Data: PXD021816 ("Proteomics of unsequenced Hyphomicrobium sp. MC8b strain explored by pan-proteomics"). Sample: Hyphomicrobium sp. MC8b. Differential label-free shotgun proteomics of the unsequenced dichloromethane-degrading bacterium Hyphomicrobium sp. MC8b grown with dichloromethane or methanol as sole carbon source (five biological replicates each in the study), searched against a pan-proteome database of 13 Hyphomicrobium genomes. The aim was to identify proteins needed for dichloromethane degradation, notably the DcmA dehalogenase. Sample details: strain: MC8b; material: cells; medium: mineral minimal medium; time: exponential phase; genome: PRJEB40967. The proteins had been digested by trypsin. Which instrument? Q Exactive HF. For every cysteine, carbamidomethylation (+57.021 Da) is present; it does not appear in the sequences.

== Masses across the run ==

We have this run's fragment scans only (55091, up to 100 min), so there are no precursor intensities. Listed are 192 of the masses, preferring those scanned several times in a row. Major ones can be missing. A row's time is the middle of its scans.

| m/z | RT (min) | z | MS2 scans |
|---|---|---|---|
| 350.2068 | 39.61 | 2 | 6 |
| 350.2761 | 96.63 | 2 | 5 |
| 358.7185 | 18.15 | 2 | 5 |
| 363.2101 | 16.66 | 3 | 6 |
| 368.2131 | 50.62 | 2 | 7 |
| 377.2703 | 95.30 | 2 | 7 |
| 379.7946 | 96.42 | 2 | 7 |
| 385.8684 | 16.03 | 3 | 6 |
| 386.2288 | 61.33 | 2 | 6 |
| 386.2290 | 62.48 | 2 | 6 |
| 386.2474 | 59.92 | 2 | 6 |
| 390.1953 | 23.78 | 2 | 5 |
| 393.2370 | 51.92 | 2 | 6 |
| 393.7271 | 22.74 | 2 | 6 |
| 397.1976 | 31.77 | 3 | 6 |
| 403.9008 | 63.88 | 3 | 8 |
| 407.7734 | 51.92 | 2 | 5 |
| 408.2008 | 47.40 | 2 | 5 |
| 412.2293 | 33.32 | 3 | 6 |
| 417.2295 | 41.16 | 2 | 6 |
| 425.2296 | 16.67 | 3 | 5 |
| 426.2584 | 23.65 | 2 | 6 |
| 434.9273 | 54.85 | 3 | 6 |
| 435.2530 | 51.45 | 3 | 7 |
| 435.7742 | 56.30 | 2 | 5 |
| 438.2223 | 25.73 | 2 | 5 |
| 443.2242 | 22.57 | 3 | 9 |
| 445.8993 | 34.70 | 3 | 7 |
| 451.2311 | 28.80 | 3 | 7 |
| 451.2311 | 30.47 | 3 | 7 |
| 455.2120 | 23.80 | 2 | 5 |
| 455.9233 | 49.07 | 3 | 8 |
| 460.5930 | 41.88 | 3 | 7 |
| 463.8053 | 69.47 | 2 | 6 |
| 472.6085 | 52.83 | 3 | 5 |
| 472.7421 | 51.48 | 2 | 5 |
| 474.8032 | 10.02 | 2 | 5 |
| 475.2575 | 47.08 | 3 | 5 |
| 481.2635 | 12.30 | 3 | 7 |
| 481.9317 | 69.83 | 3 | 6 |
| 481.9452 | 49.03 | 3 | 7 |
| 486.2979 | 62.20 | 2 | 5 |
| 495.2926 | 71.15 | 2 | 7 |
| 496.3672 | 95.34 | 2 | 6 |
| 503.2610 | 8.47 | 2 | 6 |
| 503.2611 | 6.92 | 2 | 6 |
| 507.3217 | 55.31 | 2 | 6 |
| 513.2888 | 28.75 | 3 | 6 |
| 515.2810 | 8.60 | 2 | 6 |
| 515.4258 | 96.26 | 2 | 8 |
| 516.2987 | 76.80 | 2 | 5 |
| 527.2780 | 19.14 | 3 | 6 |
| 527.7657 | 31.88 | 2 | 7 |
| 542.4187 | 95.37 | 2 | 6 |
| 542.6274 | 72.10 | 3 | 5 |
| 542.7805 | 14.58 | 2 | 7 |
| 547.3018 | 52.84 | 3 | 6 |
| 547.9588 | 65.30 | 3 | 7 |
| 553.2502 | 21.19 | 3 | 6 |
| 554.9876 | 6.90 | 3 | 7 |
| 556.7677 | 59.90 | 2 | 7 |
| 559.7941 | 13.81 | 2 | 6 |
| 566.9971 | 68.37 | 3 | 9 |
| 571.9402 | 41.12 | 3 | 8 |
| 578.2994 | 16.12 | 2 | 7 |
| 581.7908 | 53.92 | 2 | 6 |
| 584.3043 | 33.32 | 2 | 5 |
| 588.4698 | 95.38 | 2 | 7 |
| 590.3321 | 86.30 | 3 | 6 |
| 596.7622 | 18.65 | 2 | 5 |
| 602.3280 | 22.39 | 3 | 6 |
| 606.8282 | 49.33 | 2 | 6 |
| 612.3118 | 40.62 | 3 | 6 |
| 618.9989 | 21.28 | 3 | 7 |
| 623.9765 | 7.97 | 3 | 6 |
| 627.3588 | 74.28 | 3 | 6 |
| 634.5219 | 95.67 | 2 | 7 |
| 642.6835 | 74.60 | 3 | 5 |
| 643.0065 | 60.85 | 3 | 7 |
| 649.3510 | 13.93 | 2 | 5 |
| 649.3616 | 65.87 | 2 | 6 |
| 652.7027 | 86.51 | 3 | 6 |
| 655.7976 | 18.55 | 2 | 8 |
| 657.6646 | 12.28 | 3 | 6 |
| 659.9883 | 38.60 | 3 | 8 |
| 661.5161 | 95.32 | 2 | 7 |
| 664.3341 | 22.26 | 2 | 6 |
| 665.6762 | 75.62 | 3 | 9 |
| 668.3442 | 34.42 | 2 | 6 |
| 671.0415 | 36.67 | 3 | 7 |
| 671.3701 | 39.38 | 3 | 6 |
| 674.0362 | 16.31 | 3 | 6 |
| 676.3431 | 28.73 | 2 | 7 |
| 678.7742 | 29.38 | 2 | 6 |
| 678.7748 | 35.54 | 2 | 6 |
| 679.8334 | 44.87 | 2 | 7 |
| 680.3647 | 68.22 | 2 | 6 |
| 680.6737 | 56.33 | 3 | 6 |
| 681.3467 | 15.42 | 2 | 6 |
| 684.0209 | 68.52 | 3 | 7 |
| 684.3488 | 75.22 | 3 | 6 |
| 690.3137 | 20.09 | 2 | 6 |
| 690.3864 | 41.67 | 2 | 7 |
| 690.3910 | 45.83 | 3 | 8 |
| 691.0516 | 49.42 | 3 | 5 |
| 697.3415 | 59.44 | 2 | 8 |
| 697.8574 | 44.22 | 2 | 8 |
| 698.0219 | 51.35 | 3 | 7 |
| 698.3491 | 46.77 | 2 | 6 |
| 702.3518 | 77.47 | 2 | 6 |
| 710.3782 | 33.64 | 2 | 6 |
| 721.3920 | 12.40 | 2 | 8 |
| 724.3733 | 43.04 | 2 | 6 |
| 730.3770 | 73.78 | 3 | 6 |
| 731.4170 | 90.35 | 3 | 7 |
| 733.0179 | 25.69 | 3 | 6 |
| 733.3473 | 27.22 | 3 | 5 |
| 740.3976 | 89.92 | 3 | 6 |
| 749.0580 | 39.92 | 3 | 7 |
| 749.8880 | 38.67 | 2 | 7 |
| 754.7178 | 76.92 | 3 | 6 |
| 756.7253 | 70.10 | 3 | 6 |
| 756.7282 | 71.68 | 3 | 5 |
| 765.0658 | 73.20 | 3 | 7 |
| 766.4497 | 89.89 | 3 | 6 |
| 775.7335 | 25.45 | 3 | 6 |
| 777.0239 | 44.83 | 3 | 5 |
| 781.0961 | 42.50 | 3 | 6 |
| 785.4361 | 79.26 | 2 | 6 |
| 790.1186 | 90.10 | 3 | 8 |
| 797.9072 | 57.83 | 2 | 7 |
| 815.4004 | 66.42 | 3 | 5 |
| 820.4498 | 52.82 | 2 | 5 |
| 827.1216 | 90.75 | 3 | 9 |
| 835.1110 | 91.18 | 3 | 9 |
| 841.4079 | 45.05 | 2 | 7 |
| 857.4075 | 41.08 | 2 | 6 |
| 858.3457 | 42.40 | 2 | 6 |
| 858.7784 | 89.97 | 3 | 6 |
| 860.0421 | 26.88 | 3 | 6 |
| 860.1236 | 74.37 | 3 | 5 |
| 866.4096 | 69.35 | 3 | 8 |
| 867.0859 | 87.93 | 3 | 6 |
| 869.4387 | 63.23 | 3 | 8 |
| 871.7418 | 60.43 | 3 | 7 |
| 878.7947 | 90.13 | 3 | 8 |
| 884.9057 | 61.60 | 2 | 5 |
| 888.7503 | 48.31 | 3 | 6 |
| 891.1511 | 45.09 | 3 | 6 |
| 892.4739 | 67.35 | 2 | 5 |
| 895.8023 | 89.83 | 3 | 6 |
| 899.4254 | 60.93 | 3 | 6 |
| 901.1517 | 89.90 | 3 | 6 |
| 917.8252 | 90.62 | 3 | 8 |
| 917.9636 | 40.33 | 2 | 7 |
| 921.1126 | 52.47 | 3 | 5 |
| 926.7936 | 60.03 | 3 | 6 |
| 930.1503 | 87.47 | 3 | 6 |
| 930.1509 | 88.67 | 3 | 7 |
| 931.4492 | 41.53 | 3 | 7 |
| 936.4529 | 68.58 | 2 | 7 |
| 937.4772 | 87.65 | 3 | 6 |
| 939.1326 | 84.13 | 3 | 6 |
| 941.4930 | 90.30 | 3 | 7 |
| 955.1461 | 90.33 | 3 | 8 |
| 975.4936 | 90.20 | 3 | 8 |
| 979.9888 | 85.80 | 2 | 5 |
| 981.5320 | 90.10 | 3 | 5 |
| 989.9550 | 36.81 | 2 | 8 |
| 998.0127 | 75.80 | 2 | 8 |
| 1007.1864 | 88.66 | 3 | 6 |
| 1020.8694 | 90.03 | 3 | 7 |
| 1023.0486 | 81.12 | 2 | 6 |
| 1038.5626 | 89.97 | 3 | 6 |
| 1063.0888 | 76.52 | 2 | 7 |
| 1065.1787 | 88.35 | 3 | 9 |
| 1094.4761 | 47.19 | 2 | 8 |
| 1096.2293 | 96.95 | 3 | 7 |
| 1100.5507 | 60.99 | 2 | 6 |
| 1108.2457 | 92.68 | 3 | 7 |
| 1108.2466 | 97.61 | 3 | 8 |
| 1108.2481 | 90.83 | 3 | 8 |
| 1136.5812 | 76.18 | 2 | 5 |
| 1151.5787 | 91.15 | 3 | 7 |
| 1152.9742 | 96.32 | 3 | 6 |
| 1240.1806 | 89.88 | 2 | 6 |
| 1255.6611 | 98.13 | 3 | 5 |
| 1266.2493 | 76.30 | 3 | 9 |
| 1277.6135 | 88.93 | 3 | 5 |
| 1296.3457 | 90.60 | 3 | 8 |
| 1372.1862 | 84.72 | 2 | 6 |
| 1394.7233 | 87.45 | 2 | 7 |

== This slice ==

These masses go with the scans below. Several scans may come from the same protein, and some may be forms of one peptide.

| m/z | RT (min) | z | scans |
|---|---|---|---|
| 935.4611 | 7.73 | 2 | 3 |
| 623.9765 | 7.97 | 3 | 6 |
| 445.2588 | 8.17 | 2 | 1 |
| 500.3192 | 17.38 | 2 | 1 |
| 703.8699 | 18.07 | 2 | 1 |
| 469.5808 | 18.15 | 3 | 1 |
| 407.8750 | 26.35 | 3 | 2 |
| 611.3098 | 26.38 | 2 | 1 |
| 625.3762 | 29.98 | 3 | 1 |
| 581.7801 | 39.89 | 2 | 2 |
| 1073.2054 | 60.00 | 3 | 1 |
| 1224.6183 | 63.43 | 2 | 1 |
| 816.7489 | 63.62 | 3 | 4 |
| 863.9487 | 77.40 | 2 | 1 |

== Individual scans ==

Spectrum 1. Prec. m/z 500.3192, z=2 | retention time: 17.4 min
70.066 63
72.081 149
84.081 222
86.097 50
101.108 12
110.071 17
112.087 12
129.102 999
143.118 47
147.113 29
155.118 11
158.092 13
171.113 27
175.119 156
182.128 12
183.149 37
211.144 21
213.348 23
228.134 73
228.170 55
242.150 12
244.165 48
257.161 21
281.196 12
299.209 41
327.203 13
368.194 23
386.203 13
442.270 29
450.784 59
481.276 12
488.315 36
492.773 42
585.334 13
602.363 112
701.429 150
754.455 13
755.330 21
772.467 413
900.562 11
Explained peaks: y1 175.119; y4 488.315; y5 602.363; y6 701.429; y7 772.467; y8 900.562; y8++ 450.784; b2 228.170; b3 299.209; y1-NH3 158.092; y2-NH3 257.161; y5-NH3 585.334; y7-H2O 754.455; y8-NH3++ 442.270; b2-NH3 211.144; b3-H2O 281.196; internal AV-CO 143.118; internal AV 171.113; internal AVNT 386.203; imm. V 72.081; imm. K-NH3 84.081; imm. L/I 86.097; imm. K 101.108; imm. R-NH3 112.087
Best hit: VKAVNTIVR
Match probability: 99%
Protein: Large ribosomal subunit protein uL23 (rplW, N0B7F8, Hyphomicrobium denitrificans)

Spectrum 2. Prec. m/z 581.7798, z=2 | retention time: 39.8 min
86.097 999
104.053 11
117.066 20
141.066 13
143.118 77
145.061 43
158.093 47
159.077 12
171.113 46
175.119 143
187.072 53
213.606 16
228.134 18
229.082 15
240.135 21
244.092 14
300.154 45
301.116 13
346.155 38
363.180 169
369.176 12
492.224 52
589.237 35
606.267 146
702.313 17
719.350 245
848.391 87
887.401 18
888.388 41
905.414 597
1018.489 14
Explained peaks: y1 175.119; y3 363.180; y4 492.224; y5 606.267; y6 719.350; y7 848.391; y8 905.414; y9 1018.489; b2 145.061; y1-NH3 158.093; y3-NH3 346.155; y5-NH3 589.237; y8-H2O 887.401; y8-NH3 888.388; b3-H2O 240.135; a2 117.066; internal GI-CO 143.118; internal GE-CO 159.077; internal GI 171.113; internal GE 187.072; internal LN 228.134; internal NE 244.092; internal IGE 300.154; internal NEG 301.116; imm. L/I 86.097; imm. M 104.053
Best hit: SGIGELNEGMR
Match probability: 99%
Protein: Cold shock protein (Beta-ribbon, CspA family) (SAMN04488557_2406, A0A1I7NJI2, Hyphomicrobium facile)

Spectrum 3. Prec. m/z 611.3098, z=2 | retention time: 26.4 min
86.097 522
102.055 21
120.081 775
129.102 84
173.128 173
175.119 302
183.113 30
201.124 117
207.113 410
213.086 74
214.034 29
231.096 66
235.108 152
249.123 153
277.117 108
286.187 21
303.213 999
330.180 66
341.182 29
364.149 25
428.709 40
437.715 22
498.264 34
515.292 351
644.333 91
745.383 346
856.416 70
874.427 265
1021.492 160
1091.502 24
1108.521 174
Explained peaks: y1 175.119; y2 303.213; y4 515.292; y5 644.333; y6 745.383; y7 874.427; y7++ 437.715; y8 1021.492; y9 1108.521; b2 201.124; y2-NH3 286.187; y4-NH3 498.264; y7-H2O 856.416; y7-H2O++ 428.709; y9-NH3 1091.502; b2-H2O 183.113; b3-H2O 330.180; a2 173.128; internal SF-CO 207.113; internal PD 213.086; internal ET 231.096; internal SF 235.108; internal FE-CO 249.123; internal FE 277.117; internal PDK 341.182; internal SFE 364.149; imm. L/I 86.097; imm. E 102.055; imm. F 120.081
Best hit: ISFETEPDKR
Match probability: 99%
Protein: Cold shock protein (Beta-ribbon, CspA family) (SAMN04488557_2406, A0A1I7NJI2, Hyphomicrobium facile)

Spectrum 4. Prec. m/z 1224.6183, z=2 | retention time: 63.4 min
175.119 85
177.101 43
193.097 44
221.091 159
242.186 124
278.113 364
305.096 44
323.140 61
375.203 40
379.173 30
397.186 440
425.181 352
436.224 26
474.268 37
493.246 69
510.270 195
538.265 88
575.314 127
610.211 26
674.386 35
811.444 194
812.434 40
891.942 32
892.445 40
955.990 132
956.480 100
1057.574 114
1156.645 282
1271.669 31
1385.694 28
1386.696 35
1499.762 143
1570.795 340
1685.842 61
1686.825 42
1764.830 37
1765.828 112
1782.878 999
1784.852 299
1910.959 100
Explained peaks: y1 175.119; y4 474.268; y5 575.314; y6 674.386; y7 811.444; y9 1057.574; y10 1156.645; y11 1271.669; y14 1499.762; y15 1570.795; y16 1685.842; y17 1782.878; y17++ 891.942; y18 1910.959; y18++ 955.990; b2 221.091; b3 278.113; b4 425.181; b5 538.265; y17-NH3 1765.828; a2 193.097; a4 397.186; a5 510.270; internal IK 242.186; y17++ iso1 892.445
Best hit: GYGFIKPDAGGNDVFVHVTAVER
Match probability: 99%
Protein: Cold shock protein (Beta-ribbon, CspA family) (SAMN04488557_2406, A0A1I7NJI2, Hyphomicrobium facile)

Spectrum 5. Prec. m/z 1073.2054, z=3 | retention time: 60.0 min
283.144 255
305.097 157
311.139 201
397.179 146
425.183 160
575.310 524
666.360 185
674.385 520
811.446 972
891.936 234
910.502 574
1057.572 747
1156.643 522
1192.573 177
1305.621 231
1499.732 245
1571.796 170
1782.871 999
Explained peaks: y5 575.310; y6 674.385; y7 811.446; y8 910.502; y9 1057.572; y10 1156.643; y14 1499.732; y17 1782.871; y17++ 891.936; b2 311.139; b3 425.183; b11 1305.621; a2 283.144; a3 397.179
Best hit: FYNSQKGYGFIKPDAGGNDVFVHVTAVER via the M+2 peak
Match probability: 90%
Protein: Cold shock protein (Beta-ribbon, CspA family) (SAMN04488557_2406, A0A1I7NJI2, Hyphomicrobium facile)

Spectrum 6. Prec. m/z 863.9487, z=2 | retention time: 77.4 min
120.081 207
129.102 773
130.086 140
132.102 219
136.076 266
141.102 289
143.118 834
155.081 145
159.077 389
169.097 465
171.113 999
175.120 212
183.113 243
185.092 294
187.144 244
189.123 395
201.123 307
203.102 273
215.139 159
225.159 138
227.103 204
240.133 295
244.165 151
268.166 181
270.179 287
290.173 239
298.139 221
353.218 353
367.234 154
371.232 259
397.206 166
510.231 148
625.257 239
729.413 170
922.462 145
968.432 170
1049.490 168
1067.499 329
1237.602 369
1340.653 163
Explained peaks: y1 132.102; y2 189.123; y3 290.173; b2 171.113; b3 270.179; b4 371.232; b9 922.462; b12 1237.602; b4-H2O 353.218; a2 143.118
Best hit: AVVTLES(+27.99)GHSIDVTTGL
Match probability: 75%
Competing matches: AVVTLESGHS(+27.99)IDVTTGL 5%
The doubt is over which residue is modified.
Protein: Large ribosomal subunit protein uL23 (rplW, N0B7F8, Hyphomicrobium denitrificans)

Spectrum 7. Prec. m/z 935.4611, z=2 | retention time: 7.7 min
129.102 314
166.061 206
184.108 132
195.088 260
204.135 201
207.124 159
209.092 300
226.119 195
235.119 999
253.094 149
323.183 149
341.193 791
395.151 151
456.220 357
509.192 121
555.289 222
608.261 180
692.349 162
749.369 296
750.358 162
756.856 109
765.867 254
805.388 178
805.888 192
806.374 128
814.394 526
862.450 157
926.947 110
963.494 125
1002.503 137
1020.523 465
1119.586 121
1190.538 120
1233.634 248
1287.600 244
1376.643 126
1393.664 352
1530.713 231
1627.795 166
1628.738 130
Explained peaks: y2 204.135; y3 341.193; y4 456.220; y5 555.289; y6 692.349; y7 749.369; y8 862.450; y9 963.494; y10 1020.523; y11 1119.586; y12 1233.634; y13 1393.664; y14 1530.713; y14++ 765.867; y15 1627.795; y15++ 814.394; y1-H2O 129.102; y3-H2O 323.183; y10-H2O 1002.503; y13-NH3 1376.643; y15-H2O++ 805.388; y15-NH3++ 805.888; b2-NH3 226.119; b14-NH3++ 756.856; prec-NH3++ 926.947; internal GH 195.088; internal PH-CO 207.124; internal PH 235.119; internal DH 253.094; internal PHC 395.151; internal PHCN 509.192; internal PHCNV 608.261
Best hit: NKPHCNVGTIGHVDHGK
Match probability: 99%

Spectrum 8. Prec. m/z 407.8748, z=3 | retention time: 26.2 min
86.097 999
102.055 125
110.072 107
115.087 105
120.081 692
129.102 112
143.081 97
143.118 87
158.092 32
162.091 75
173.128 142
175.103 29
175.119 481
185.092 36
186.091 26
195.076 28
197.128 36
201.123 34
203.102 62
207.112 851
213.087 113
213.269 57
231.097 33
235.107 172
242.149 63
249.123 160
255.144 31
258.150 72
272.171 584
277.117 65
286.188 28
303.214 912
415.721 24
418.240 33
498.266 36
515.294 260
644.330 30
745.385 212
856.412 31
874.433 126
The same neutral mass as scan 3, in a different charge state and at about the same time. The peaks in common include scan 3's b2, y1, y2, y4, y5, y6 and y7.
Explained peaks: y1 175.119; y2 303.214; y3 418.240; y4 515.294; y4++ 258.150; y5 644.330; y6 745.385; y7 874.433; b2 201.123; y1-NH3 158.092; y2-NH3 286.188; y4-NH3 498.266; y7-H2O 856.412; a2 173.128; internal PD-CO 185.092; internal ET-CO 203.102; internal SF-CO 207.112; internal PD 213.087; internal ET 231.097; internal SF 235.107; internal FE-CO 249.123; internal FE 277.117; imm. L/I 86.097; imm. E 102.055; imm. F 120.081
Best hit: ISFETEPDKR
Match probability: 99%
Protein: Cold shock protein (Beta-ribbon, CspA family) (SAMN04488557_2406, A0A1I7NJI2, Hyphomicrobium facile)

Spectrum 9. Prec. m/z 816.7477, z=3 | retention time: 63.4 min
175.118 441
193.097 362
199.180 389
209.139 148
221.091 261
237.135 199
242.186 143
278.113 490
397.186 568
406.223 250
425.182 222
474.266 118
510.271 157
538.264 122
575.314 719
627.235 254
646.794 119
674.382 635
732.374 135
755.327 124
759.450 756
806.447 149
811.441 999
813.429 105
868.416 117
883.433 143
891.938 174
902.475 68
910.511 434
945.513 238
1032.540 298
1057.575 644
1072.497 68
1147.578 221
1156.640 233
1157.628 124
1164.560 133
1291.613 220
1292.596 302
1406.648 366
The same neutral mass as scan 4, in a different charge state and at about the same time. The peaks in common include that scan's y1, y4, y5, y6, y7, y9, y10 and y17++.
Explained peaks: y1 175.118; y4 474.266; y5 575.314; y6 674.382; y7 811.441; y7++ 406.223; y8 910.511; y9 1057.575; y10 1156.640; y17++ 891.938; b2 221.091; b3 278.113; b4 425.182; b5 538.264; b13 1292.596; b13++ 646.794; y17-NH3++ 883.433; a2 193.097; a4 397.186; a5 510.271; internal VH-CO 209.139; internal VH 237.135; internal IK 242.186
Best hit: GYGFIKPDAGGNDVFVHVTAVER
Match probability: 99%
Protein: Cold shock protein (Beta-ribbon, CspA family) (SAMN04488557_2406, A0A1I7NJI2, Hyphomicrobium facile)

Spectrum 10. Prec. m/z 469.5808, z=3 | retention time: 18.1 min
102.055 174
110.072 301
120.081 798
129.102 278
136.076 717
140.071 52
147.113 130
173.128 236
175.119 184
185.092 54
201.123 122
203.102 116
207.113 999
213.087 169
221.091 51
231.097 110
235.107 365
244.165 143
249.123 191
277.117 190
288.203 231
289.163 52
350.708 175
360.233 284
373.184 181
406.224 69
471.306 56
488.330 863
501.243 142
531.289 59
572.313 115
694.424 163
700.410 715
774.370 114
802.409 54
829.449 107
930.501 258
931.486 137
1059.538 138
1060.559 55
Relative to scan 3, the neutral mass is about 185.12 Da heavier. The peaks in common include scan 3's b2. Shifted by that mass: scan 3's y1 to 360.233 (y3 here), y2 to 488.330 (y4 here), y4 to 700.410 (y6 here), y5 to 829.449 (y7 here), y6 to 930.501 (y8 here).
Explained peaks: y1 147.113; y3 360.233; y4 488.330; y6 700.410; y6++ 350.708; y7 829.449; y8 930.501; y9 1059.538; b2 201.123; y1-H2O 129.102; y4-NH3 471.306; y7-H2O++ 406.224; a2 173.128; internal PD-CO 185.092; internal ET-CO 203.102; internal SF-CO 207.113; internal PD 213.087; internal ET 231.097; internal SF 235.107; internal FE-CO 249.123; internal FE 277.117; imm. E 102.055; imm. F 120.081
Best hit: ISFETEPDKRGK
Match probability: 99%
Protein: Cold shock protein (Beta-ribbon, CspA family) (SAMN04488557_2406, A0A1I7NJI2, Hyphomicrobium facile)

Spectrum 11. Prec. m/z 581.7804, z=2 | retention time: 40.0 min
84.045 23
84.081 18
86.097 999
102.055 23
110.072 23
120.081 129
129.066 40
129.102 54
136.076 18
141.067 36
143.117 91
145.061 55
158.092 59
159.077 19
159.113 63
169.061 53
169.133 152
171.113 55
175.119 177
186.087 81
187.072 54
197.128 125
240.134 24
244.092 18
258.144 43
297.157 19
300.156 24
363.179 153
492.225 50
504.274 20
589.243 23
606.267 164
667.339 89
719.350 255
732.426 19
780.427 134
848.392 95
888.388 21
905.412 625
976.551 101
The same precursor as scan 2 and at about the same time. Recurring here: that scan's b2, y1, y3, y4, y5, y6, y7 and y8.
Explained peaks: y1 175.119; y3 363.179; y4 492.225; y5 606.267; y6 719.350; y7 848.392; y8 905.412; b2 145.061; b3 258.144; y1-NH3 158.092; y5-NH3 589.243; y8-NH3 888.388; b3-H2O 240.134; b4-H2O 297.157; internal GI-CO 143.117; internal GE-CO 159.077; internal GE-H2O 169.061; internal GI 171.113; internal GE 187.072; internal NE 244.092; internal IGE 300.156; imm. E-H2O 84.045; imm. L/I 86.097; imm. E 102.055
Best hit: SGIGELNEGMR
Match probability: 99%
Protein: Cold shock protein (Beta-ribbon, CspA family) (SAMN04488557_2406, A0A1I7NJI2, Hyphomicrobium facile)

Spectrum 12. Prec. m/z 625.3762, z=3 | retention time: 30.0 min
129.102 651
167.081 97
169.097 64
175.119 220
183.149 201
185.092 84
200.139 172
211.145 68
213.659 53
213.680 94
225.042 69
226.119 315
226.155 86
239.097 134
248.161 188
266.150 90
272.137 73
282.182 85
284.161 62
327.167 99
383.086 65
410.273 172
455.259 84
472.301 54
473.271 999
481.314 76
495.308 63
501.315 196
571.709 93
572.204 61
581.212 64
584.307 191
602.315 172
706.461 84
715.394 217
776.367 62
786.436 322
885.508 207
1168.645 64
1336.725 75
Explained peaks: nothing assigned
Best hit: not identified

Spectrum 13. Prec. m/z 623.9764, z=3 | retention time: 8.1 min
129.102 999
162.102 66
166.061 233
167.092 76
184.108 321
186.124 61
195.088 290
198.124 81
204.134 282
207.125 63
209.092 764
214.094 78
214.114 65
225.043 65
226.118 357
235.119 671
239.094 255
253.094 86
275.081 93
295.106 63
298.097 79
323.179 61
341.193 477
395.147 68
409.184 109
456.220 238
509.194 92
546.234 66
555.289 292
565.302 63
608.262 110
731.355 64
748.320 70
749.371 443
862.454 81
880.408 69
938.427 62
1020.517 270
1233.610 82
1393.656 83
The same neutral mass as scan 7, in a different charge state and at about the same time. Recurring here: scan 7's y2, y3, y4, y5, y7, y8, y10 and y13.
Explained peaks: y2 204.134; y3 341.193; y4 456.220; y5 555.289; y7 749.371; y8 862.454; y10 1020.517; y13 1393.656; y1-H2O 129.102; y2-H2O 186.124; y7-H2O 731.355; b2-NH3 226.118; internal PHC 395.147; internal GHVD 409.184; internal PHCN 509.194; internal PHCNV 608.262
Best hit: NKPHCNVGTIGHVDHGK
Match probability: 99%

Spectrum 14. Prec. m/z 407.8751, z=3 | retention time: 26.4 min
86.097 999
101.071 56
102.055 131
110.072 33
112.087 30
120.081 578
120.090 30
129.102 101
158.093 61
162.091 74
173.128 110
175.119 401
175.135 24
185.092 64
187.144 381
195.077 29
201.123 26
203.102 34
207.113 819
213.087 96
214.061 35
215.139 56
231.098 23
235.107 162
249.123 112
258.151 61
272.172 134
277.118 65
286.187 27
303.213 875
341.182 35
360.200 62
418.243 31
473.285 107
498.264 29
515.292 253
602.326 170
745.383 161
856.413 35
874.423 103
The same precursor as scan 8 and at about the same time. Shared peaks include scan 8's b2, y1, y2, y3, y4, y4++, y6 and y7.
Explained peaks: y1 175.119; y2 303.213; y3 418.243; y4 515.292; y4++ 258.151; y6 745.383; y7 874.423; b2 201.123; y1-NH3 158.093; y2-NH3 286.187; y4-NH3 498.264; y7-H2O 856.413; a2 173.128; internal PD-CO 185.092; internal ET-CO 203.102; internal SF-CO 207.113; internal PD 213.087; internal ET 231.098; internal SF 235.107; internal FE-CO 249.123; internal FE 277.118; internal PDK 341.182; imm. L/I 86.097; imm. E 102.055; imm. R-NH3 112.087; imm. F 120.081
Best hit: ISFETEPDKR
Match probability: 99%
Protein: Cold shock protein (Beta-ribbon, CspA family) (SAMN04488557_2406, A0A1I7NJI2, Hyphomicrobium facile)

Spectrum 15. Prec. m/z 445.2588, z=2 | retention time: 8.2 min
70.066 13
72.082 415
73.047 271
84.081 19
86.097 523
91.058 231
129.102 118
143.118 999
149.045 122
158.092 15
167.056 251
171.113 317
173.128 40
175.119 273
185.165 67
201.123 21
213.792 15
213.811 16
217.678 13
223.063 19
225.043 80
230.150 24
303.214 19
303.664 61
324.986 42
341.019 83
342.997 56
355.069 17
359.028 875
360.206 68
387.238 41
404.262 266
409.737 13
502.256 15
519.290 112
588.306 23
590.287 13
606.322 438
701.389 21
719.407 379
Explained peaks: y1 175.119; y2 303.214; y3 404.262; y4 519.290; y5 606.322; y5++ 303.664; y6 719.407; y6++ 360.206; y7++ 409.737; b2 171.113; y1-NH3 158.092; y3-NH3 387.238; y5-H2O 588.306; y6-H2O 701.389; a2 143.118; internal LS-CO 173.128; internal LS 201.123; internal TK 230.150; imm. V 72.082; imm. K-NH3 84.081; imm. L/I 86.097
Best hit: AVLSDTKR
Match probability: 99%
Protein: Large ribosomal subunit protein uL23 (rplW, N0B7F8, Hyphomicrobium denitrificans)

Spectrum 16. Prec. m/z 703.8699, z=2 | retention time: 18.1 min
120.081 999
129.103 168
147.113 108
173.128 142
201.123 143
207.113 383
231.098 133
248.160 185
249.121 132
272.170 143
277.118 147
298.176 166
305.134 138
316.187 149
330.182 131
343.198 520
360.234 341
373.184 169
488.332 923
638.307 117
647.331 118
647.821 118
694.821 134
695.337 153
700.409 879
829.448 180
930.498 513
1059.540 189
Same neutral mass as scan 10, at another charge and at about the same time. The peaks in common include scan 10's b2, y1, y3, y4, y6, y7, y8 and y9.
Explained peaks: y1 147.113; y3 360.234; y4 488.332; y6 700.409; y7 829.448; y8 930.498; y9 1059.540; y11++ 647.331; b2 201.123; y1-H2O 129.103; b3-H2O 330.182; a2 173.128; internal ET 231.098; internal FE-CO 249.121; internal FE 277.118; imm. F 120.081
Best hit: ISFETEPDKRGK
Match probability: 99%
Protein: Cold shock protein (Beta-ribbon, CspA family) (SAMN04488557_2406, A0A1I7NJI2, Hyphomicrobium facile)

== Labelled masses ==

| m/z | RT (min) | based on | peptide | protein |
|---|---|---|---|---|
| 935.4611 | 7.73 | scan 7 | NKPHCNVGTIGHVDHGK | - |
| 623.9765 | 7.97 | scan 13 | NKPHCNVGTIGHVDHGK | - |
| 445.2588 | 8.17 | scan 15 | AVLSDTKR | rplW |
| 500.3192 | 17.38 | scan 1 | VKAVNTIVR | rplW |
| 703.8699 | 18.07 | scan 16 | ISFETEPDKRGK | Cold shock protein (Beta-ribbon, CspA family) (A0A1I7NJI2) |
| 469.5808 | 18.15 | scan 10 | ISFETEPDKRGK | Cold shock protein (Beta-ribbon, CspA family) (A0A1I7NJI2) |
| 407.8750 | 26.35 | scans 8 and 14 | ISFETEPDKR | Cold shock protein (Beta-ribbon, CspA family) (A0A1I7NJI2) |
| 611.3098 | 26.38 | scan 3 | ISFETEPDKR | Cold shock protein (Beta-ribbon, CspA family) (A0A1I7NJI2) |
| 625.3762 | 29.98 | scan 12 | unknown | - |
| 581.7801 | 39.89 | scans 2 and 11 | SGIGELNEGMR | Cold shock protein (Beta-ribbon, CspA family) (A0A1I7NJI2) |
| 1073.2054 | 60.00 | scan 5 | FYNSQKGYGFIKPDAGGNDVFVHVTAVER via the M+2 peak | Cold shock protein (Beta-ribbon, CspA family) (A0A1I7NJI2) |
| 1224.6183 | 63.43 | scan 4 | GYGFIKPDAGGNDVFVHVTAVER | Cold shock protein (Beta-ribbon, CspA family) (A0A1I7NJI2) |
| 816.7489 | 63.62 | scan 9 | GYGFIKPDAGGNDVFVHVTAVER | Cold shock protein (Beta-ribbon, CspA family) (A0A1I7NJI2) |
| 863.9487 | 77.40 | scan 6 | AVVTLES(+27.99)GHSIDVTTGL (site uncertain) | rplW |

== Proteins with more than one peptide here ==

- Scans 1, 6 and 15: 3 peptides of Large ribosomal subunit protein uL23 (rplW, N0B7F8, Hyphomicrobium denitrificans). These scans cover residues 54-62 and 74-98 of its 98 residues.
- Scans 2, 3, 4, 5, 8, 9, 10, 11, 14 and 16: 5 peptides of Cold shock protein (Beta-ribbon, CspA family) (SAMN04488557_2406, A0A1I7NJI2, Hyphomicrobium facile). These scans cover residues 9-60 of its 71 residues.